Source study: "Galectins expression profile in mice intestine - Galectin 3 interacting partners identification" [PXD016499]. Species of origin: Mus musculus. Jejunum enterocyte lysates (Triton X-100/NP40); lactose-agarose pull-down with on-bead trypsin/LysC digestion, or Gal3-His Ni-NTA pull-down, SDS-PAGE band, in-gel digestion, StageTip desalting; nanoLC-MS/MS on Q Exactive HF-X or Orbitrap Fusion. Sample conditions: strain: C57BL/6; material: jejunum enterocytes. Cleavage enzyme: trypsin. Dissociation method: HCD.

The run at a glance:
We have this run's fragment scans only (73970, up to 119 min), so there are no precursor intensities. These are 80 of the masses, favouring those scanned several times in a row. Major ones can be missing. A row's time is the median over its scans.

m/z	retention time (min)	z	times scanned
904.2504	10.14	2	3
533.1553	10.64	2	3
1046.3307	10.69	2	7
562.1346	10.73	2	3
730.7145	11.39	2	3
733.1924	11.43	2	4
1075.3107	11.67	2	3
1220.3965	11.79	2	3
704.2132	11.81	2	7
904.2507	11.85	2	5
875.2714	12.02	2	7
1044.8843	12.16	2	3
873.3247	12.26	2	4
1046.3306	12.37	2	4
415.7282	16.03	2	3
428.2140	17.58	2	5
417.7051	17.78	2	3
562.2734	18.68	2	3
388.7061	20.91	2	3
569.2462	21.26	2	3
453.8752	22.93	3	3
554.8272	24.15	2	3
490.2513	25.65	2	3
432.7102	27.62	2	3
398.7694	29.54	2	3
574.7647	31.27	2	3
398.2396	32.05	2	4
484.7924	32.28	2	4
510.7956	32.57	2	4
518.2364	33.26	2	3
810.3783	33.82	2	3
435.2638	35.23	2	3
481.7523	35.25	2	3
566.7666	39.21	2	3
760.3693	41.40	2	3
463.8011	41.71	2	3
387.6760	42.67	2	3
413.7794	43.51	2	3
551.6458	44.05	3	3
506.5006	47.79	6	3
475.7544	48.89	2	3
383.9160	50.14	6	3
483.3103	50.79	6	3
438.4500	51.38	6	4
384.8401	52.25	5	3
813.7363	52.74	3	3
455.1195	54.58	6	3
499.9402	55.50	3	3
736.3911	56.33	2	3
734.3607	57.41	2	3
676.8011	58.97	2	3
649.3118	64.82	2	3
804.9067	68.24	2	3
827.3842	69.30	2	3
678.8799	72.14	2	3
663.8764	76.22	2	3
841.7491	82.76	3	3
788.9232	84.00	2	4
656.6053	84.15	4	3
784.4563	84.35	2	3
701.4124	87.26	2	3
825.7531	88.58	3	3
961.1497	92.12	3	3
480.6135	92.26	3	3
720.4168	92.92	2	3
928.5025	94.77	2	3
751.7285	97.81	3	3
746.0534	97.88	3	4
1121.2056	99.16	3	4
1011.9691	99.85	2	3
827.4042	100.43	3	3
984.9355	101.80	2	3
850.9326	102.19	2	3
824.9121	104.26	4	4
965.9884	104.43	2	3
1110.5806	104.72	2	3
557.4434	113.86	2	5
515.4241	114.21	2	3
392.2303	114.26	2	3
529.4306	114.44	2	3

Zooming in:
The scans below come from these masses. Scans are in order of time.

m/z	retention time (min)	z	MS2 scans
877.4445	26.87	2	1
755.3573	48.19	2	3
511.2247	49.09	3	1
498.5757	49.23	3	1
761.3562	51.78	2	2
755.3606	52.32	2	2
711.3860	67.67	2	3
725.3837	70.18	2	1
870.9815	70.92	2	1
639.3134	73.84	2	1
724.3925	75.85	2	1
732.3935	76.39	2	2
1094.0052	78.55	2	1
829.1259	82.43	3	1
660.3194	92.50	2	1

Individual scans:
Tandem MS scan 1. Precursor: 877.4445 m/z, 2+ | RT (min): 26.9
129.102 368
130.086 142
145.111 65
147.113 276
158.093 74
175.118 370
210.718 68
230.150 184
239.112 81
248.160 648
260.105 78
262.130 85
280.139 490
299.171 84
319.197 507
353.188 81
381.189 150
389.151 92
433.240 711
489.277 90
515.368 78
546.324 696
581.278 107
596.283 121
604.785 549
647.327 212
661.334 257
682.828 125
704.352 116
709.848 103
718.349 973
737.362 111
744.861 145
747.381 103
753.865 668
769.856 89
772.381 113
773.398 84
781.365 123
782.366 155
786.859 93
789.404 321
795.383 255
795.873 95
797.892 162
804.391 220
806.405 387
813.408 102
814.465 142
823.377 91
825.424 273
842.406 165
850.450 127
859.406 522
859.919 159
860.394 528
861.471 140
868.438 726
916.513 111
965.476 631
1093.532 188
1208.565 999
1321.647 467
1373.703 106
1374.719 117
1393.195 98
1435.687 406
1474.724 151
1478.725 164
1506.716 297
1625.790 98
Peptide: AAHTAERLDQDINATK
How sure: almost certain, 99%
Other possibilities: none
Interpreted peaks:
b11	1208.57
b13++	718.35
precursor-H2O++	868.44
y4	433.24
y5	546.32
b14++	753.87
y2	248.16
b9	965.48
b11++	604.79
y3	319.20
b3	280.14
b12	1321.65
b13	1435.69
y14++	806.41
y1-H2O	129.10
y7	789.40
b14	1506.72
y1	147.11
b12++	661.33
b15-H2O++	795.38
b15++	804.39
b10	1093.53
y2-H2O	230.15
a14	1478.73
y14-NH3++	797.89
b4	381.19
b14-H2O++	744.86
y1-NH3	130.09
b8	850.45
y7-NH3	772.38
b7	737.36
y12	1373.70
b15-NH3++	795.87
b3-H2O	262.13
INA internal	299.17
HT internal	239.11

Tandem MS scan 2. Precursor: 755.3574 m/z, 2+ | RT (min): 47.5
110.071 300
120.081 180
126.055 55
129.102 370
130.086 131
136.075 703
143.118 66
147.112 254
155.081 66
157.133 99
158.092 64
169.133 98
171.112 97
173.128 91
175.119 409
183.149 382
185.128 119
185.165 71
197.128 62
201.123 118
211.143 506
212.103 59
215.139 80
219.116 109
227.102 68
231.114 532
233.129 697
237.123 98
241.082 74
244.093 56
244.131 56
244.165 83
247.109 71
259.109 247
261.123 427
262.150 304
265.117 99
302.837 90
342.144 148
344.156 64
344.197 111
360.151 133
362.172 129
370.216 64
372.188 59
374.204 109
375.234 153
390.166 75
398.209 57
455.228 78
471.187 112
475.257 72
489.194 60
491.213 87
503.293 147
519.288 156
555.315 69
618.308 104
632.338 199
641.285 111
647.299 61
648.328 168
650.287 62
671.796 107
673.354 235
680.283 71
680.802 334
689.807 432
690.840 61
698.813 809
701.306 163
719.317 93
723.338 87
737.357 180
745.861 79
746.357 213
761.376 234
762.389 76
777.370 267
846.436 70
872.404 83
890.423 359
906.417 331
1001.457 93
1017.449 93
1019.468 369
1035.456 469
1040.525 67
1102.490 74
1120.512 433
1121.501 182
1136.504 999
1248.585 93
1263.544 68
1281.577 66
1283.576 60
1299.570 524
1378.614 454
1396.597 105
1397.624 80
Peptide: no confident match

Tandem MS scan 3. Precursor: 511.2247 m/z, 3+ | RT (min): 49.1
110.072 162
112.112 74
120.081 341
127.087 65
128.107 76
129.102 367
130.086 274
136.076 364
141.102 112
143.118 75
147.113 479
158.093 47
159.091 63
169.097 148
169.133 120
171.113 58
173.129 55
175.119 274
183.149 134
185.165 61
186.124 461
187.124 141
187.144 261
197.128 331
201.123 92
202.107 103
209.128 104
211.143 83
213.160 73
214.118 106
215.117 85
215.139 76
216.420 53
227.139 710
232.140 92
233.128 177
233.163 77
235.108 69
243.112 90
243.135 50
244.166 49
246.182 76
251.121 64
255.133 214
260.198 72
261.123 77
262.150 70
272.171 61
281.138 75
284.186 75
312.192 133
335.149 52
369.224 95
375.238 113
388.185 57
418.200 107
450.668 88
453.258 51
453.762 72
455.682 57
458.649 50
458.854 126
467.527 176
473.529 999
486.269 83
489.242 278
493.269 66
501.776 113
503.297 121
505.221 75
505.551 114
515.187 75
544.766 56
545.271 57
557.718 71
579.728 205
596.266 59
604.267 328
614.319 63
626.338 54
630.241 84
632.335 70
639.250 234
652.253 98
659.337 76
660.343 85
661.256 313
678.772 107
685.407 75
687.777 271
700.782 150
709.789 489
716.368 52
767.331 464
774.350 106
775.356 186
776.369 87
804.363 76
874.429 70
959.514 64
Peptide: LPYTEEEEQLSR with a calcium ion in place of two protons (+37.947 Da) (unlocalised)
How sure: highly likely, 90%
Other possibilities: none
Interpreted peaks:
y11+++	473.53
y11++	709.79
imm. Y	136.08
y10++	661.26
y1	175.12
y9++	579.73
y11-H2O++	700.78
a2	183.15
y4	503.30
precursor-NH3+++	505.55
y3	375.24
y10-H2O++	652.25
y4-NH3	486.27
b2	211.14
precursor-H2O+++	505.22
y5	632.34
y2	262.15
y5-H2O	614.32
y7-H2O++	455.68
y1-NH3	158.09

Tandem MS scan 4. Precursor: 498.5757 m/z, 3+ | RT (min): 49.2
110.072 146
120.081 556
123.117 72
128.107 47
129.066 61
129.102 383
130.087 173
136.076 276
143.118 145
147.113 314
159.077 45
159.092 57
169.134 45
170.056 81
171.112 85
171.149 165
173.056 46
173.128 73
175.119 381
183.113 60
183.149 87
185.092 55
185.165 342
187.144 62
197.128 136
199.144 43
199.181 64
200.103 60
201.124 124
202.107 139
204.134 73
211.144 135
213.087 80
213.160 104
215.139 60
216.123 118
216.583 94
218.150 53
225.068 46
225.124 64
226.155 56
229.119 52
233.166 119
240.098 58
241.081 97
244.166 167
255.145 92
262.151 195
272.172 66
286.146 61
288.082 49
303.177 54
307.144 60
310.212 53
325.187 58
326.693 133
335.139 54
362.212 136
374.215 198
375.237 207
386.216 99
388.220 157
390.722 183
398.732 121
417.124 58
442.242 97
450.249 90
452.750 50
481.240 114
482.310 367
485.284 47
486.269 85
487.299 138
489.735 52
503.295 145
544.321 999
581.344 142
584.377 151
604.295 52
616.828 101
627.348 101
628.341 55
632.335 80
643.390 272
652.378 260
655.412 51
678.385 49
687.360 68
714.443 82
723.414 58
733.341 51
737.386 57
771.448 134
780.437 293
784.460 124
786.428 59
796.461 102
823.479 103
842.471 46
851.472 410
Compared with scan 3, the neutral mass is about 37.95 Da lighter. Recurring here: that scan's b2, y1, y2, y3, y4 and y5.
Peptide: LPYTEEEEQLSR
How sure: highly likely, 90%
Other possibilities: none
Interpreted peaks:
y1	175.12
imm. Y	136.08
y3	375.24
y2	262.15
y4	503.30
b2	211.14
a2	183.15
y4-NH3	486.27
y5	632.34
b5	604.30
b6	733.34
y4-H2O	485.28

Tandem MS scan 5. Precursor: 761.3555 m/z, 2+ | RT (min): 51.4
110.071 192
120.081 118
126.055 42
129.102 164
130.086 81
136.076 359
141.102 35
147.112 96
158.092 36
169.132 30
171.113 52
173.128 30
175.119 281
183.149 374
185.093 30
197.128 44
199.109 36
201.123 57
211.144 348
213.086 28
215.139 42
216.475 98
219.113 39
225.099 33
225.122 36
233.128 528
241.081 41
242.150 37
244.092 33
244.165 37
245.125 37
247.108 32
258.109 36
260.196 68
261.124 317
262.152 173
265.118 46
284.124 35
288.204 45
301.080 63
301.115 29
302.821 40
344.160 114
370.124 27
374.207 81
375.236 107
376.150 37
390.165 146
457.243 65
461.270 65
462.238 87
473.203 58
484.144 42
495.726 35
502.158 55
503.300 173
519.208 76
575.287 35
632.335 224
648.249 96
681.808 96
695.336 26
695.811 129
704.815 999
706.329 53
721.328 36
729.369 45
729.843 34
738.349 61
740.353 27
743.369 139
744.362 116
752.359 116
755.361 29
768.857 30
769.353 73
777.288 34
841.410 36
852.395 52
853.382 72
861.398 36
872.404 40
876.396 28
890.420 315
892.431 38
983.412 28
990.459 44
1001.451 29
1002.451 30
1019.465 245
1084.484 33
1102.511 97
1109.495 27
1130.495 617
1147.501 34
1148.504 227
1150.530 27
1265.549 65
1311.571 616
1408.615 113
Against scan 4, the neutral mass is about 27.99 Da heavier. The peaks in common include that scan's b2, y1, y2, y3 and y5.
Peptide: LPYT[Formyl]EEEEQLSR
How sure: highly likely, 90%
Other possibilities: none
Interpreted peaks:
y11++	704.82
y9-H2O	1130.50
y10	1311.57
PY-CO internal	233.13
a2	183.15
imm. Y	136.08
b2	211.14
PY internal	261.12
y7	890.42
y1	175.12
y8	1019.47
y9	1148.50
y5	632.34
y2	262.15
PYT[Formyl] internal	390.17
y6-H2O	743.37
y11-H2O++	695.81
precursor-H2O++	752.36
y11	1408.62
y3	375.24
PYT[Formyl]EE internal	648.25
b3	374.21
PYT[Formyl]E internal	519.21
LS internal	201.12
y7-H2O	872.40
QL internal	242.15
y2-NH3	245.13
EQ internal	258.11
y1-NH3	158.09
PYT[Formyl]EEE internal	777.29
LS-CO internal	173.13
y8-H2O M+1	1002.45
y8-H2O	1001.45

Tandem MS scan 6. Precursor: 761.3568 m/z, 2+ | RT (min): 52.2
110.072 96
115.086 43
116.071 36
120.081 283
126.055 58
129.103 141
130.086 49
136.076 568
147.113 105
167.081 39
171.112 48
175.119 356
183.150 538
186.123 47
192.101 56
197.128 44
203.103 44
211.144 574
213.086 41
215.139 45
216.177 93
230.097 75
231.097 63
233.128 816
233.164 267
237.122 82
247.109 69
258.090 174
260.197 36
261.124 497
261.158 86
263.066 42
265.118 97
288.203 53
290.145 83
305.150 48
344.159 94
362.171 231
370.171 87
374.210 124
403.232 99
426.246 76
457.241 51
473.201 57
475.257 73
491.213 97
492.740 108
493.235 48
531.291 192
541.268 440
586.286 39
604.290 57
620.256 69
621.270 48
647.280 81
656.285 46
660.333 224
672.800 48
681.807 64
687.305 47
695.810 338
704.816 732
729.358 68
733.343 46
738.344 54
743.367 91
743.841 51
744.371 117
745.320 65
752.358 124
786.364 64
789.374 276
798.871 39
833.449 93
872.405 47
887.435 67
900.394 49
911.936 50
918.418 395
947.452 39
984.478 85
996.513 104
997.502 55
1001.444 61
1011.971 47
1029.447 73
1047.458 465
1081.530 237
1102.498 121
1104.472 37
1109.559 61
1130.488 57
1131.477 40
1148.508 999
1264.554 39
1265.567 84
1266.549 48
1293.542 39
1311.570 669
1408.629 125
The same precursor as scan 5. A modification may sit on another residue here, which would move the fragments between the two sites. Shared peaks include that scan's b2, b3, y1, y9, y10, y11 and y11++.
Peptide: LPYTEEEEQLS[Formyl]R
How sure: highly likely, 90%
Other possibilities: none
Interpreted peaks:
y9	1148.51
PY-CO internal	233.13
y11++	704.82
y10	1311.57
b2	211.14
imm. Y	136.08
a2	183.15
PY internal	261.12
y8	1047.46
y7	918.42
y1	175.12
y11-H2O++	695.81
y6	789.37
PYT internal	362.17
y5	660.33
y4	531.29
y11	1408.63
b3	374.21
precursor-H2O++	752.36
y3	403.23
YT internal	265.12
PYTE internal	491.21
PYT-H2O internal	344.16
y2	290.15
YT-CO internal	237.12
y10-H2O++	647.28
b4	475.26
y8-H2O	1029.45
PYTEE internal	620.26
YT-H2O internal	247.11
TE internal	231.10
y9-H2O	1130.49
b5	604.29
b4-H2O	457.24
b6	733.34
y10++	656.29
TE-CO internal	203.10
TE-H2O internal	213.09
y9-NH3	1131.48
b5-H2O	586.29

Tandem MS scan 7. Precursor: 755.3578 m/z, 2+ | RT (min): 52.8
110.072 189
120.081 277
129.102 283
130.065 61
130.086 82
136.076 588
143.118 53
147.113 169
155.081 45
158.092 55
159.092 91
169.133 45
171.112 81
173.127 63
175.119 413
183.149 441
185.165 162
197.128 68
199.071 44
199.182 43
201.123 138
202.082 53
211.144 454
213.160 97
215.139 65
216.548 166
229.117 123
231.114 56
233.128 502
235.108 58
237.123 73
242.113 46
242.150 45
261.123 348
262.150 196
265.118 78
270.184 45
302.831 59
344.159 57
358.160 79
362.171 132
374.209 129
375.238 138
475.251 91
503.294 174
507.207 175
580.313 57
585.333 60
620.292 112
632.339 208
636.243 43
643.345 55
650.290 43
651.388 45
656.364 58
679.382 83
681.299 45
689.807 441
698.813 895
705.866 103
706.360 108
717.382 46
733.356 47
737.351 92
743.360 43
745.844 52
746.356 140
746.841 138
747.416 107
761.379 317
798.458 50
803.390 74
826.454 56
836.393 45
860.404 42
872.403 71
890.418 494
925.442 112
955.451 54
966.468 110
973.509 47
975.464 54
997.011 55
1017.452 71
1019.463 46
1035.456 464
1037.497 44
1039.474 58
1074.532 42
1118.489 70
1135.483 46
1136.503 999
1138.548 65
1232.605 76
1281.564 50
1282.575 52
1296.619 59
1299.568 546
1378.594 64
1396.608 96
Peptide: no peptide assigned

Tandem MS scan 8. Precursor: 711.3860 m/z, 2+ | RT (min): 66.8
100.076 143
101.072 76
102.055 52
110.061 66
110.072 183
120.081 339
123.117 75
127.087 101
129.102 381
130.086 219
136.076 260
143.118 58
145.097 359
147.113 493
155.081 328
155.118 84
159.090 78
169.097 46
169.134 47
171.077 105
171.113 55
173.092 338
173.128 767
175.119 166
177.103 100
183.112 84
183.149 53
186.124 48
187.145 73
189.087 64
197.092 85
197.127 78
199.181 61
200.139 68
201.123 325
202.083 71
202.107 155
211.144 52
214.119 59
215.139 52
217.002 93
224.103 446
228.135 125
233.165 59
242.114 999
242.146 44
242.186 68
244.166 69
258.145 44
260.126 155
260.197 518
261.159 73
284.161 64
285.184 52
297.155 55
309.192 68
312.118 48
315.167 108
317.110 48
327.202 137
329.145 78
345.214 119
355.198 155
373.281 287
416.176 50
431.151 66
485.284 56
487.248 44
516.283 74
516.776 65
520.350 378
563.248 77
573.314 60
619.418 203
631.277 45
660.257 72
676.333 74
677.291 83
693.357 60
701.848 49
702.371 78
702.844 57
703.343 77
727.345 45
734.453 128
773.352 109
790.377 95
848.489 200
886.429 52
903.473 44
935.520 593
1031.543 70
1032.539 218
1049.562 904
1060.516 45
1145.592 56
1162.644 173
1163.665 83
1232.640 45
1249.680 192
Peptide: ATSLNSNDVFILK
How sure: almost certain, 99%
Other possibilities: none
Interpreted peaks:
b3-H2O	242.11
y9	1049.56
SL-CO internal	173.13
y8	935.52
y2	260.20
y1	147.11
y1-H2O	129.10
y4	520.35
a2	145.10
imm. F	120.08
b2	173.09
b2-H2O	155.08
SL internal	201.12
y3	373.28
y1-NH3	130.09
y9-NH3	1032.54
y5	619.42
y7	848.49
y11	1249.68
y10	1162.64
b4-H2O	355.20
b3	260.13
LN internal	228.14
SLN internal	315.17
TS-H2O internal	171.08
SL-H2O internal	183.11
NDV internal	329.15
y9-H2O++	516.28
FI internal	261.16
NS internal	202.08
LN-CO internal	200.14
y2-H2O	242.19
NSND internal	431.15
y9-NH3++	516.78
TS internal	189.09
y10-NH3++	573.31
FI-CO internal	233.17
SLN-H2O internal	297.16
SNDV internal	416.18
SND internal	317.11
b5	487.25

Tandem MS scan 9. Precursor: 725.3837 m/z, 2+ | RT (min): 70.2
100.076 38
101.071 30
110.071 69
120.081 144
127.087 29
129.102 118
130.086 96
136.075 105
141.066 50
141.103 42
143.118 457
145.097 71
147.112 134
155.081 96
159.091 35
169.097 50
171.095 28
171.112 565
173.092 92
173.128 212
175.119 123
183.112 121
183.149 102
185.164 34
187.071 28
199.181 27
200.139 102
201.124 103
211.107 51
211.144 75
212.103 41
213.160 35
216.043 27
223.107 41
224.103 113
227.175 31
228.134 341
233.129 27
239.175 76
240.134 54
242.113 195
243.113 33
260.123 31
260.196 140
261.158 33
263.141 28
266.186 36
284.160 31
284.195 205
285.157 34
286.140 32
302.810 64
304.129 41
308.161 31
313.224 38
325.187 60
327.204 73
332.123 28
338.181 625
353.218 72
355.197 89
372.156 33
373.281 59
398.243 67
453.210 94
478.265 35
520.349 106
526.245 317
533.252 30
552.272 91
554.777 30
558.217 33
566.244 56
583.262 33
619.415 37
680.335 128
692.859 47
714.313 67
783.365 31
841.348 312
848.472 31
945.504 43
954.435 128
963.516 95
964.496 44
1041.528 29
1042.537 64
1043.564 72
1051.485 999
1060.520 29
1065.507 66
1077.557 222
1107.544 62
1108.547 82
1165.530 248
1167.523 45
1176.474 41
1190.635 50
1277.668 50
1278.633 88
Relative to scan 8, this peptide measures about 28.00 Da heavier. The peaks in common include scan 8's b2, b3, y1, y2, y3, y4 and y5. Moved by the same mass: scan 8's y8 to 963.52, y9 to 1077.56, y10 to 1190.64, y11 to 1277.67.
Peptide: ATSLNS[Formyl]NDVFILK
How sure: highly likely, 90%
Other possibilities: none
Interpreted peaks:
y9	1077.56
b3-H2O	242.11
imm. F	120.08
y2	260.20
y1	147.11
y1-H2O	129.10
y4	520.35
y1-NH3	130.09
b2-H2O	155.08
y8	963.52
b2	173.09
b4-H2O	355.20
a2	145.10
y3	373.28
y10	1190.64
y11	1277.67
y8-H2O	945.50
y5	619.42
b3	260.12
y9-NH3	1060.52

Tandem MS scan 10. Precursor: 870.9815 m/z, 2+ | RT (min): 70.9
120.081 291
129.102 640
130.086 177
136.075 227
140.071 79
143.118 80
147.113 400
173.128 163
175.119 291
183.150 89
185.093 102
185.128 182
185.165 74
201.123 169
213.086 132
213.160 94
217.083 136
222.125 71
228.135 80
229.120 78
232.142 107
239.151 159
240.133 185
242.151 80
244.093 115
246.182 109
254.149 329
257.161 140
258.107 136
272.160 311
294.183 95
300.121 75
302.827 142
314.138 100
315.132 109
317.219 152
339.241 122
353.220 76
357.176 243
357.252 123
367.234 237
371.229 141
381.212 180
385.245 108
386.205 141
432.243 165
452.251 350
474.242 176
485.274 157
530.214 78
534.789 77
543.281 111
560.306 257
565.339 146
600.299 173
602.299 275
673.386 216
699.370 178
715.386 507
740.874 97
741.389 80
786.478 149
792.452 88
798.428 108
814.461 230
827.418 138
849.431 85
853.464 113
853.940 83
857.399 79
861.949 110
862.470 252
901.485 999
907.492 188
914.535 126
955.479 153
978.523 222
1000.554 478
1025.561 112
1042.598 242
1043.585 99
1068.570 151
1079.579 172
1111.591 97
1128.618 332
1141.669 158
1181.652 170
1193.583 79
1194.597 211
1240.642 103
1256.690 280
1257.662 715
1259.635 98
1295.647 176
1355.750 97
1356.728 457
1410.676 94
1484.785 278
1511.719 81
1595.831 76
Peptide: KQEVDVQQLIQDAVK
How sure: almost certain, 99%
Other possibilities: none
Interpreted peaks:
y1-H2O	129.10
y1	147.11
y11	1256.69
y13	1484.79
y5	560.31
precursor-NH3++	862.47
QEV internal	357.18
y9	1042.60
y6	673.39
b2-NH3	240.13
b6	699.37
y1-NH3	130.09
b5	600.30
b10	1181.65
y4	432.24
b2-H2O	239.15
y10	1141.67
b4	485.27
b8	955.48
y3	317.22
b9	1068.57
y7	786.48
b3	386.21
b2	257.16
b7	827.42
y8	914.54
y9-NH3	1025.56
y5-NH3	543.28
y2	246.18
QDA internal	315.13
y14-NH3++	798.43
y12	1355.75
b9++	534.79
y14-NH3	1595.83
Probable co-eluting peptide: ETTDTDTADQVIASFK (2+, m/z 871.41): y2 294.18, y3 381.21, y4 452.25, y5 565.34, y8 907.49, y9 978.52, y10 1079.58, y11 1194.60, y12 1295.65, y13 1410.68, y14 1511.72

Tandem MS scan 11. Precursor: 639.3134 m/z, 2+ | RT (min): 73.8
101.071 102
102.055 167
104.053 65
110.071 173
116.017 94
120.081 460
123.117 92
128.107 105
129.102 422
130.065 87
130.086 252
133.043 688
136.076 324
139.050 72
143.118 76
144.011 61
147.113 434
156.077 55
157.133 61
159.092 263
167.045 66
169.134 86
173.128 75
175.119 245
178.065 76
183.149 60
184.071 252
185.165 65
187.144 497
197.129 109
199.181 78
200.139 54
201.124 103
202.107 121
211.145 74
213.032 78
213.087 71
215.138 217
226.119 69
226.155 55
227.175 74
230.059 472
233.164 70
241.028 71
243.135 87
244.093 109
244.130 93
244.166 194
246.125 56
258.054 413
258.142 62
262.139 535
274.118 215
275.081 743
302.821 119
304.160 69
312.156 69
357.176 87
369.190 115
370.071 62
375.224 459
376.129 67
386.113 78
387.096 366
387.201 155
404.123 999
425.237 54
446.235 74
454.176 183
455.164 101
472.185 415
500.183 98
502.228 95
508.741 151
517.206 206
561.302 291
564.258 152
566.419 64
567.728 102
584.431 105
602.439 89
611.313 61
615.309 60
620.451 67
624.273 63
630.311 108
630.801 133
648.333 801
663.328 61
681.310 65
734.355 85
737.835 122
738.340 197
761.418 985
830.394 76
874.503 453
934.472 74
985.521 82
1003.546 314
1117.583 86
Peptide: C[Carbamidomethyl]NEIISWLDK
How sure: almost certain, 99%
Other possibilities: none
Interpreted peaks:
b3	404.12
y6	761.42
y5	648.33
b2	275.08
a1	133.04
y2	262.14
y3	375.22
y7	874.50
y1	147.11
y1-H2O	129.10
b2-NH3	258.05
b3-NH3	387.10
y8	1003.55
y4	561.30
imm. W	159.09
y1-NH3	130.09
EI-CO internal	215.14
SW internal	274.12
b4	517.21
imm. E	102.06
ISW internal	387.20
precursor-NH3++	630.80
ISW-H2O internal	369.19
NE internal	244.09
precursor-H2O++	630.31
IS internal	201.12
b4-NH3	500.18
SWLD internal	502.23
y2-H2O	244.13
NEI internal	357.18
EI internal	243.14
y9	1117.58
II-CO internal	199.18
b3-H2O	386.11
IS-CO internal	173.13
II internal	227.18
a3	376.13
SW-CO internal	246.13

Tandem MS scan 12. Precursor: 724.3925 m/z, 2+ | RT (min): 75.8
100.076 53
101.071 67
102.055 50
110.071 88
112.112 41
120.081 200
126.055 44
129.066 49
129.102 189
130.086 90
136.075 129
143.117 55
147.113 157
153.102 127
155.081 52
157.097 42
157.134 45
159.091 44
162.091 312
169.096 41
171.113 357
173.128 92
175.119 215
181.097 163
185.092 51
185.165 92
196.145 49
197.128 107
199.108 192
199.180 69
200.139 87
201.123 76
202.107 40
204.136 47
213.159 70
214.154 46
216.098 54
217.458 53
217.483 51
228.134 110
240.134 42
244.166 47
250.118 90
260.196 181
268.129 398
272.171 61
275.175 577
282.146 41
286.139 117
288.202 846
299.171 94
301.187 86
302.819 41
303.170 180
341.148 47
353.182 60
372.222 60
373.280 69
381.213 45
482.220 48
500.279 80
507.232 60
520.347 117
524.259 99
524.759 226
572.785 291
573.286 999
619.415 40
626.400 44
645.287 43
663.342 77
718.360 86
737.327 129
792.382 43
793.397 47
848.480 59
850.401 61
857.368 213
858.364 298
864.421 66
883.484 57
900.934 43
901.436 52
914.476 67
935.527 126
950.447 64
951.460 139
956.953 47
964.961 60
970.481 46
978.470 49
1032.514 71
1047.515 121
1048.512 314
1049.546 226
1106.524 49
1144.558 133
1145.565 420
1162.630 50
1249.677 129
Relative to scan 8, this peptide measures about 26.01 Da heavier. Recurring here: that scan's y3, y4, y5, y7, y8, y9, y10 and y11. Moved by the same mass: that scan's b2 to 199.11, b3 to 286.14.
Peptide: [Delta:H(2)C(2)]-ATSLNSNDVFILK
How sure: more likely than not, 80%
Other possibilities: another sequence or form - less likely, 20%
Interpreted peaks:
b3-H2O	268.13
a2	171.11
y9	1049.55
imm. F	120.08
b2	199.11
y1-H2O	129.10
y2	260.20
b2-H2O	181.10
y1	147.11
y11	1249.68
y8	935.53
b3	286.14
y4	520.35
y1-NH3	130.09
y3	373.28
y7	848.48
y10	1162.63
b4-H2O	381.21
y5	619.42

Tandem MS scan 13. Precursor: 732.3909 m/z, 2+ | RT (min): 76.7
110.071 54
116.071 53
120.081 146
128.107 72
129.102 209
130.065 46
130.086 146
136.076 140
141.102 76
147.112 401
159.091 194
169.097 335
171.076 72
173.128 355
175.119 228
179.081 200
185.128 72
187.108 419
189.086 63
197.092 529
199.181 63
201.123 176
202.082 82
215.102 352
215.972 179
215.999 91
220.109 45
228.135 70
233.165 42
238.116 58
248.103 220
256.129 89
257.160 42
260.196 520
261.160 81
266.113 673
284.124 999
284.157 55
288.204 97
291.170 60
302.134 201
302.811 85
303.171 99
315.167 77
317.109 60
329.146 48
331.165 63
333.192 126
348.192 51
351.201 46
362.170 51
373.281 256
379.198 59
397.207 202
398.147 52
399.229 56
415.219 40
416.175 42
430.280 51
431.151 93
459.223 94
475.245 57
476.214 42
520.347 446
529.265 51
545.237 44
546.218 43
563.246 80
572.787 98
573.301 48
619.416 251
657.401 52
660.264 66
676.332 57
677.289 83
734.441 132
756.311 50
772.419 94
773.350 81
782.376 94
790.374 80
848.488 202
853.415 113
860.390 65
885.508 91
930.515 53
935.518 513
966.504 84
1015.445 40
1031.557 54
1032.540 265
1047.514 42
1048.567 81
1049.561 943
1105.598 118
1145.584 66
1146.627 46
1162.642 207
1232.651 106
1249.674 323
Relative to scan 8, this peptide measures about 42.01 Da heavier. Shared peaks include scan 8's y3, y4, y5, y7, y8, y9, y10 and y11. Moved by the same mass: scan 8's b2 to 215.10, b3 to 302.13, b5 to 529.27.
Peptide: [Acetyl]-ATSLNSNDVFILK
How sure: highly likely, 90%
Other possibilities: none
Interpreted peaks:
b3-H2O	284.12
y9	1049.56
b2-H2O	197.09
y2	260.20
y8	935.52
y4	520.35
a2	187.11
y1	147.11
SL-CO internal	173.13
b2	215.10
y11	1249.67
y9-NH3	1032.54
y3	373.28
y5	619.42
y1-H2O	129.10
y10	1162.64
b4-H2O	397.21
y7	848.49
b3	302.13
SL internal	201.12
imm. F	120.08
y1-NH3	130.09
y6	734.44
y11-NH3	1232.65
NSND internal	431.15
NS internal	202.08
FI internal	261.16
SLN internal	315.17
TS-H2O internal	171.08
LN internal	228.14
TS internal	189.09
SND internal	317.11
y9-H2O	1031.56
b5	529.27
DVF internal	362.17
NDV internal	329.15
NDVF internal	476.21
FI-CO internal	233.17
SNDV internal	416.18
b4	415.22

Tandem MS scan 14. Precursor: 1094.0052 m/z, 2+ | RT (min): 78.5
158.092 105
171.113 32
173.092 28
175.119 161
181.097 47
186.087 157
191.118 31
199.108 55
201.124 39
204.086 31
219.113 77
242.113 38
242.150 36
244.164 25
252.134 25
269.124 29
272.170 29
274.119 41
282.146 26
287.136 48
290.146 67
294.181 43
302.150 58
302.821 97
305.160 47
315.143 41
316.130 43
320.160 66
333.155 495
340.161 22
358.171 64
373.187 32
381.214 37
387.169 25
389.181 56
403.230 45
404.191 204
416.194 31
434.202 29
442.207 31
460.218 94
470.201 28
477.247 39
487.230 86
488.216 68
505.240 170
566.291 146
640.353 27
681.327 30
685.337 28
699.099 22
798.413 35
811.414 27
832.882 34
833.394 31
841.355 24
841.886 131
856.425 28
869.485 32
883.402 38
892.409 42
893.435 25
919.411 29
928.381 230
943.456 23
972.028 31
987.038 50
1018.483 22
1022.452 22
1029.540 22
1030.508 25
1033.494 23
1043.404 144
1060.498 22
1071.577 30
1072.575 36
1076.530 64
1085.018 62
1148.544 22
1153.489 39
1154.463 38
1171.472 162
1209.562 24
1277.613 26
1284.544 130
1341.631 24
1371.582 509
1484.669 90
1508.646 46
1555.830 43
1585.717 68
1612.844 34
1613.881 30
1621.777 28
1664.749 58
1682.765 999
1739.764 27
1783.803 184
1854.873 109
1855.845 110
Peptide: NAFATPTISLQDSC[Carbamidomethyl]DYLDR
How sure: almost certain, 99%
Other possibilities: none
Interpreted peaks:
y14	1682.77
y11	1371.58
b3	333.16
y7	928.38
b4	404.19
y15	1783.80
b5	505.24
y9	1171.47
y1	175.12
b2	186.09
y4	566.29
y8	1043.40
y14++	841.89
y10	1284.54
y16	1854.87
a2	158.09
y12	1484.67
b5-H2O	487.23
AF internal	219.11
y13	1585.72
b5-NH3	488.22
y2	290.15
FAT internal	320.16
FAT-H2O internal	302.15
y14-H2O	1664.75
TP internal	199.11
a3	305.16
TP-H2O internal	181.10
y3	403.23
b3-NH3	316.13
y15++	892.41
b3-H2O	315.14
a5	477.25
IS internal	201.12
y15-H2O++	883.40
LQ internal	242.15
b8-H2O	798.41
y14-H2O++	832.88
TP-CO internal	171.11
AF-CO internal	191.12
y5	681.33
y16-NH3++	919.41
b7-H2O	685.34
AT internal	173.09
b4-NH3	387.17
y6	841.36

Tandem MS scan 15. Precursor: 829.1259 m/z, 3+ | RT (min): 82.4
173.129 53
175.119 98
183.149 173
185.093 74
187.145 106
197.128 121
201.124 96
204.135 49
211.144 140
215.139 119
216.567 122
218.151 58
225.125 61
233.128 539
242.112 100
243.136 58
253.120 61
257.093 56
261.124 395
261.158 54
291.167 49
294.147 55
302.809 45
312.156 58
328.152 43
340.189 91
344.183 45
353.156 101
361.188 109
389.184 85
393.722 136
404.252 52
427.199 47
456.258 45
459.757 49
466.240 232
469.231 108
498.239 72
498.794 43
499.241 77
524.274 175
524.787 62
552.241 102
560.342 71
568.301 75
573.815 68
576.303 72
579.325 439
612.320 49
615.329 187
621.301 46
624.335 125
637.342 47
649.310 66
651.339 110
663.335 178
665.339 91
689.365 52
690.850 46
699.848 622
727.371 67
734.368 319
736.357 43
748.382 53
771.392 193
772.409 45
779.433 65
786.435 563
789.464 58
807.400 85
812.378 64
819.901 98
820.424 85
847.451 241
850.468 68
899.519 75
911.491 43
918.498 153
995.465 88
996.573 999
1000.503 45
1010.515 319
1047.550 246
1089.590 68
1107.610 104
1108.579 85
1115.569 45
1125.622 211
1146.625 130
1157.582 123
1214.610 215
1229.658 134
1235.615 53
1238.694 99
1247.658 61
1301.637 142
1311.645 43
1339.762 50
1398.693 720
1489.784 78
Peptide: SQHIIPLEEVTLEPLPETLQAK
How sure: almost certain, 99%
Other possibilities: none
Interpreted peaks:
y9	996.57
y7	786.44
b5	579.33
b9	1047.55
b4	466.24
y10	1125.62
b11-H2O++	615.33
b9++	524.27
b8	918.50
y7++	393.72
b11-H2O	1229.66
b10	1146.63
b11++	624.34
PLEE internal	469.23
y10-H2O	1107.61
b3	353.16
y11	1238.69
y2-NH3	201.12
PLE internal	340.19
y10-NH3	1108.58
b13	1489.78
PLEEV internal	568.30
y8	899.52
y5	560.34
b15++	850.47
b10++	573.82
b11	1247.66
y2	218.15
b7	789.46
y12	1339.76
b8++	459.76
TLE internal	344.18
y9++	498.79
PET internal	328.15

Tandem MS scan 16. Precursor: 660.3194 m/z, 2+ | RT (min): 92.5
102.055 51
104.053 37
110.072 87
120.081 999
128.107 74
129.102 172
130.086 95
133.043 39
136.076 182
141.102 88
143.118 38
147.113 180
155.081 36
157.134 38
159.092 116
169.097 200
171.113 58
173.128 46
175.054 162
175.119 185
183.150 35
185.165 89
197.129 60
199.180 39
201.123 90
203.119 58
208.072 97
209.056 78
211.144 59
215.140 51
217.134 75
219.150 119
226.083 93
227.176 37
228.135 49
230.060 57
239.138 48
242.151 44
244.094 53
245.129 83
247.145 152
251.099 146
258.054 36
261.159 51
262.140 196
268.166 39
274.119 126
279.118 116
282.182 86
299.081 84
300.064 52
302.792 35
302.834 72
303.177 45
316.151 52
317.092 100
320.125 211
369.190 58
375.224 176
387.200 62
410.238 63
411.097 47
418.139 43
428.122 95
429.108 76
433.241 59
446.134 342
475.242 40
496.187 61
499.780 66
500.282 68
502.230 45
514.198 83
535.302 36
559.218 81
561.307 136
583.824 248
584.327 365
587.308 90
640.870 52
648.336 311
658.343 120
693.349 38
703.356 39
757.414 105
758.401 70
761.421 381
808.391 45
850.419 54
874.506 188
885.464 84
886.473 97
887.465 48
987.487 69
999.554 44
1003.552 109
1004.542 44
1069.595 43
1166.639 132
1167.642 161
Relative to scan 11, this peptide measures about 42.01 Da heavier. Shared peaks include scan 11's y1, y2, y3, y4, y5, y6, y7 and y8. Shifted by that mass: scan 11's b2 to 317.09, b3 to 446.13, b4 to 559.22.
Peptide: [Acetyl]-C[Carbamidomethyl]NEIISWLDK
How sure: more likely than not, 75%
Other possibilities: another sequence or form - less likely, 25%
Interpreted peaks:
y6	761.42
b3	446.13
y5	648.34
y2	262.14
y7	874.51
y1	147.11
y3	375.22
y1-H2O	129.10
a1	175.05
y4	561.31
imm. W	159.09
y8	1003.55
b2	317.09
y1-NH3	130.09
b3-H2O	428.12
b2-H2O	299.08
b4	559.22
b3-NH3	429.11
b2-NH3	300.06
imm. E	102.06
SWLD internal	502.23
a3	418.14
imm. C(cam)	133.04

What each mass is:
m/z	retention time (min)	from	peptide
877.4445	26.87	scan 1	AAHTAERLDQDINATK
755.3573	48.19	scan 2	unknown
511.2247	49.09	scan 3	LPYTEEEEQLSR and a calcium ion in place of two protons (+37.947 Da), position not fixed by the fragments
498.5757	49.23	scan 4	LPYTEEEEQLSR
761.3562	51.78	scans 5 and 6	LPYT[Formyl]EEEEQLSR
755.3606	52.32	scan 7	unknown
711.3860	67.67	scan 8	ATSLNSNDVFILK
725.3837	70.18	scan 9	ATSLNS[Formyl]NDVFILK
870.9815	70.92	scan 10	KQEVDVQQLIQDAVK
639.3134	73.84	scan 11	C[Carbamidomethyl]NEIISWLDK
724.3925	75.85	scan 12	[Delta:H(2)C(2)]-ATSLNSNDVFILK (uncertain)
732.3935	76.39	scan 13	[Acetyl]-ATSLNSNDVFILK
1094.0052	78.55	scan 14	NAFATPTISLQDSC[Carbamidomethyl]DYLDR
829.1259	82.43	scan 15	SQHIIPLEEVTLEPLPETLQAK
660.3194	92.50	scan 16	[Acetyl]-C[Carbamidomethyl]NEIISWLDK (uncertain)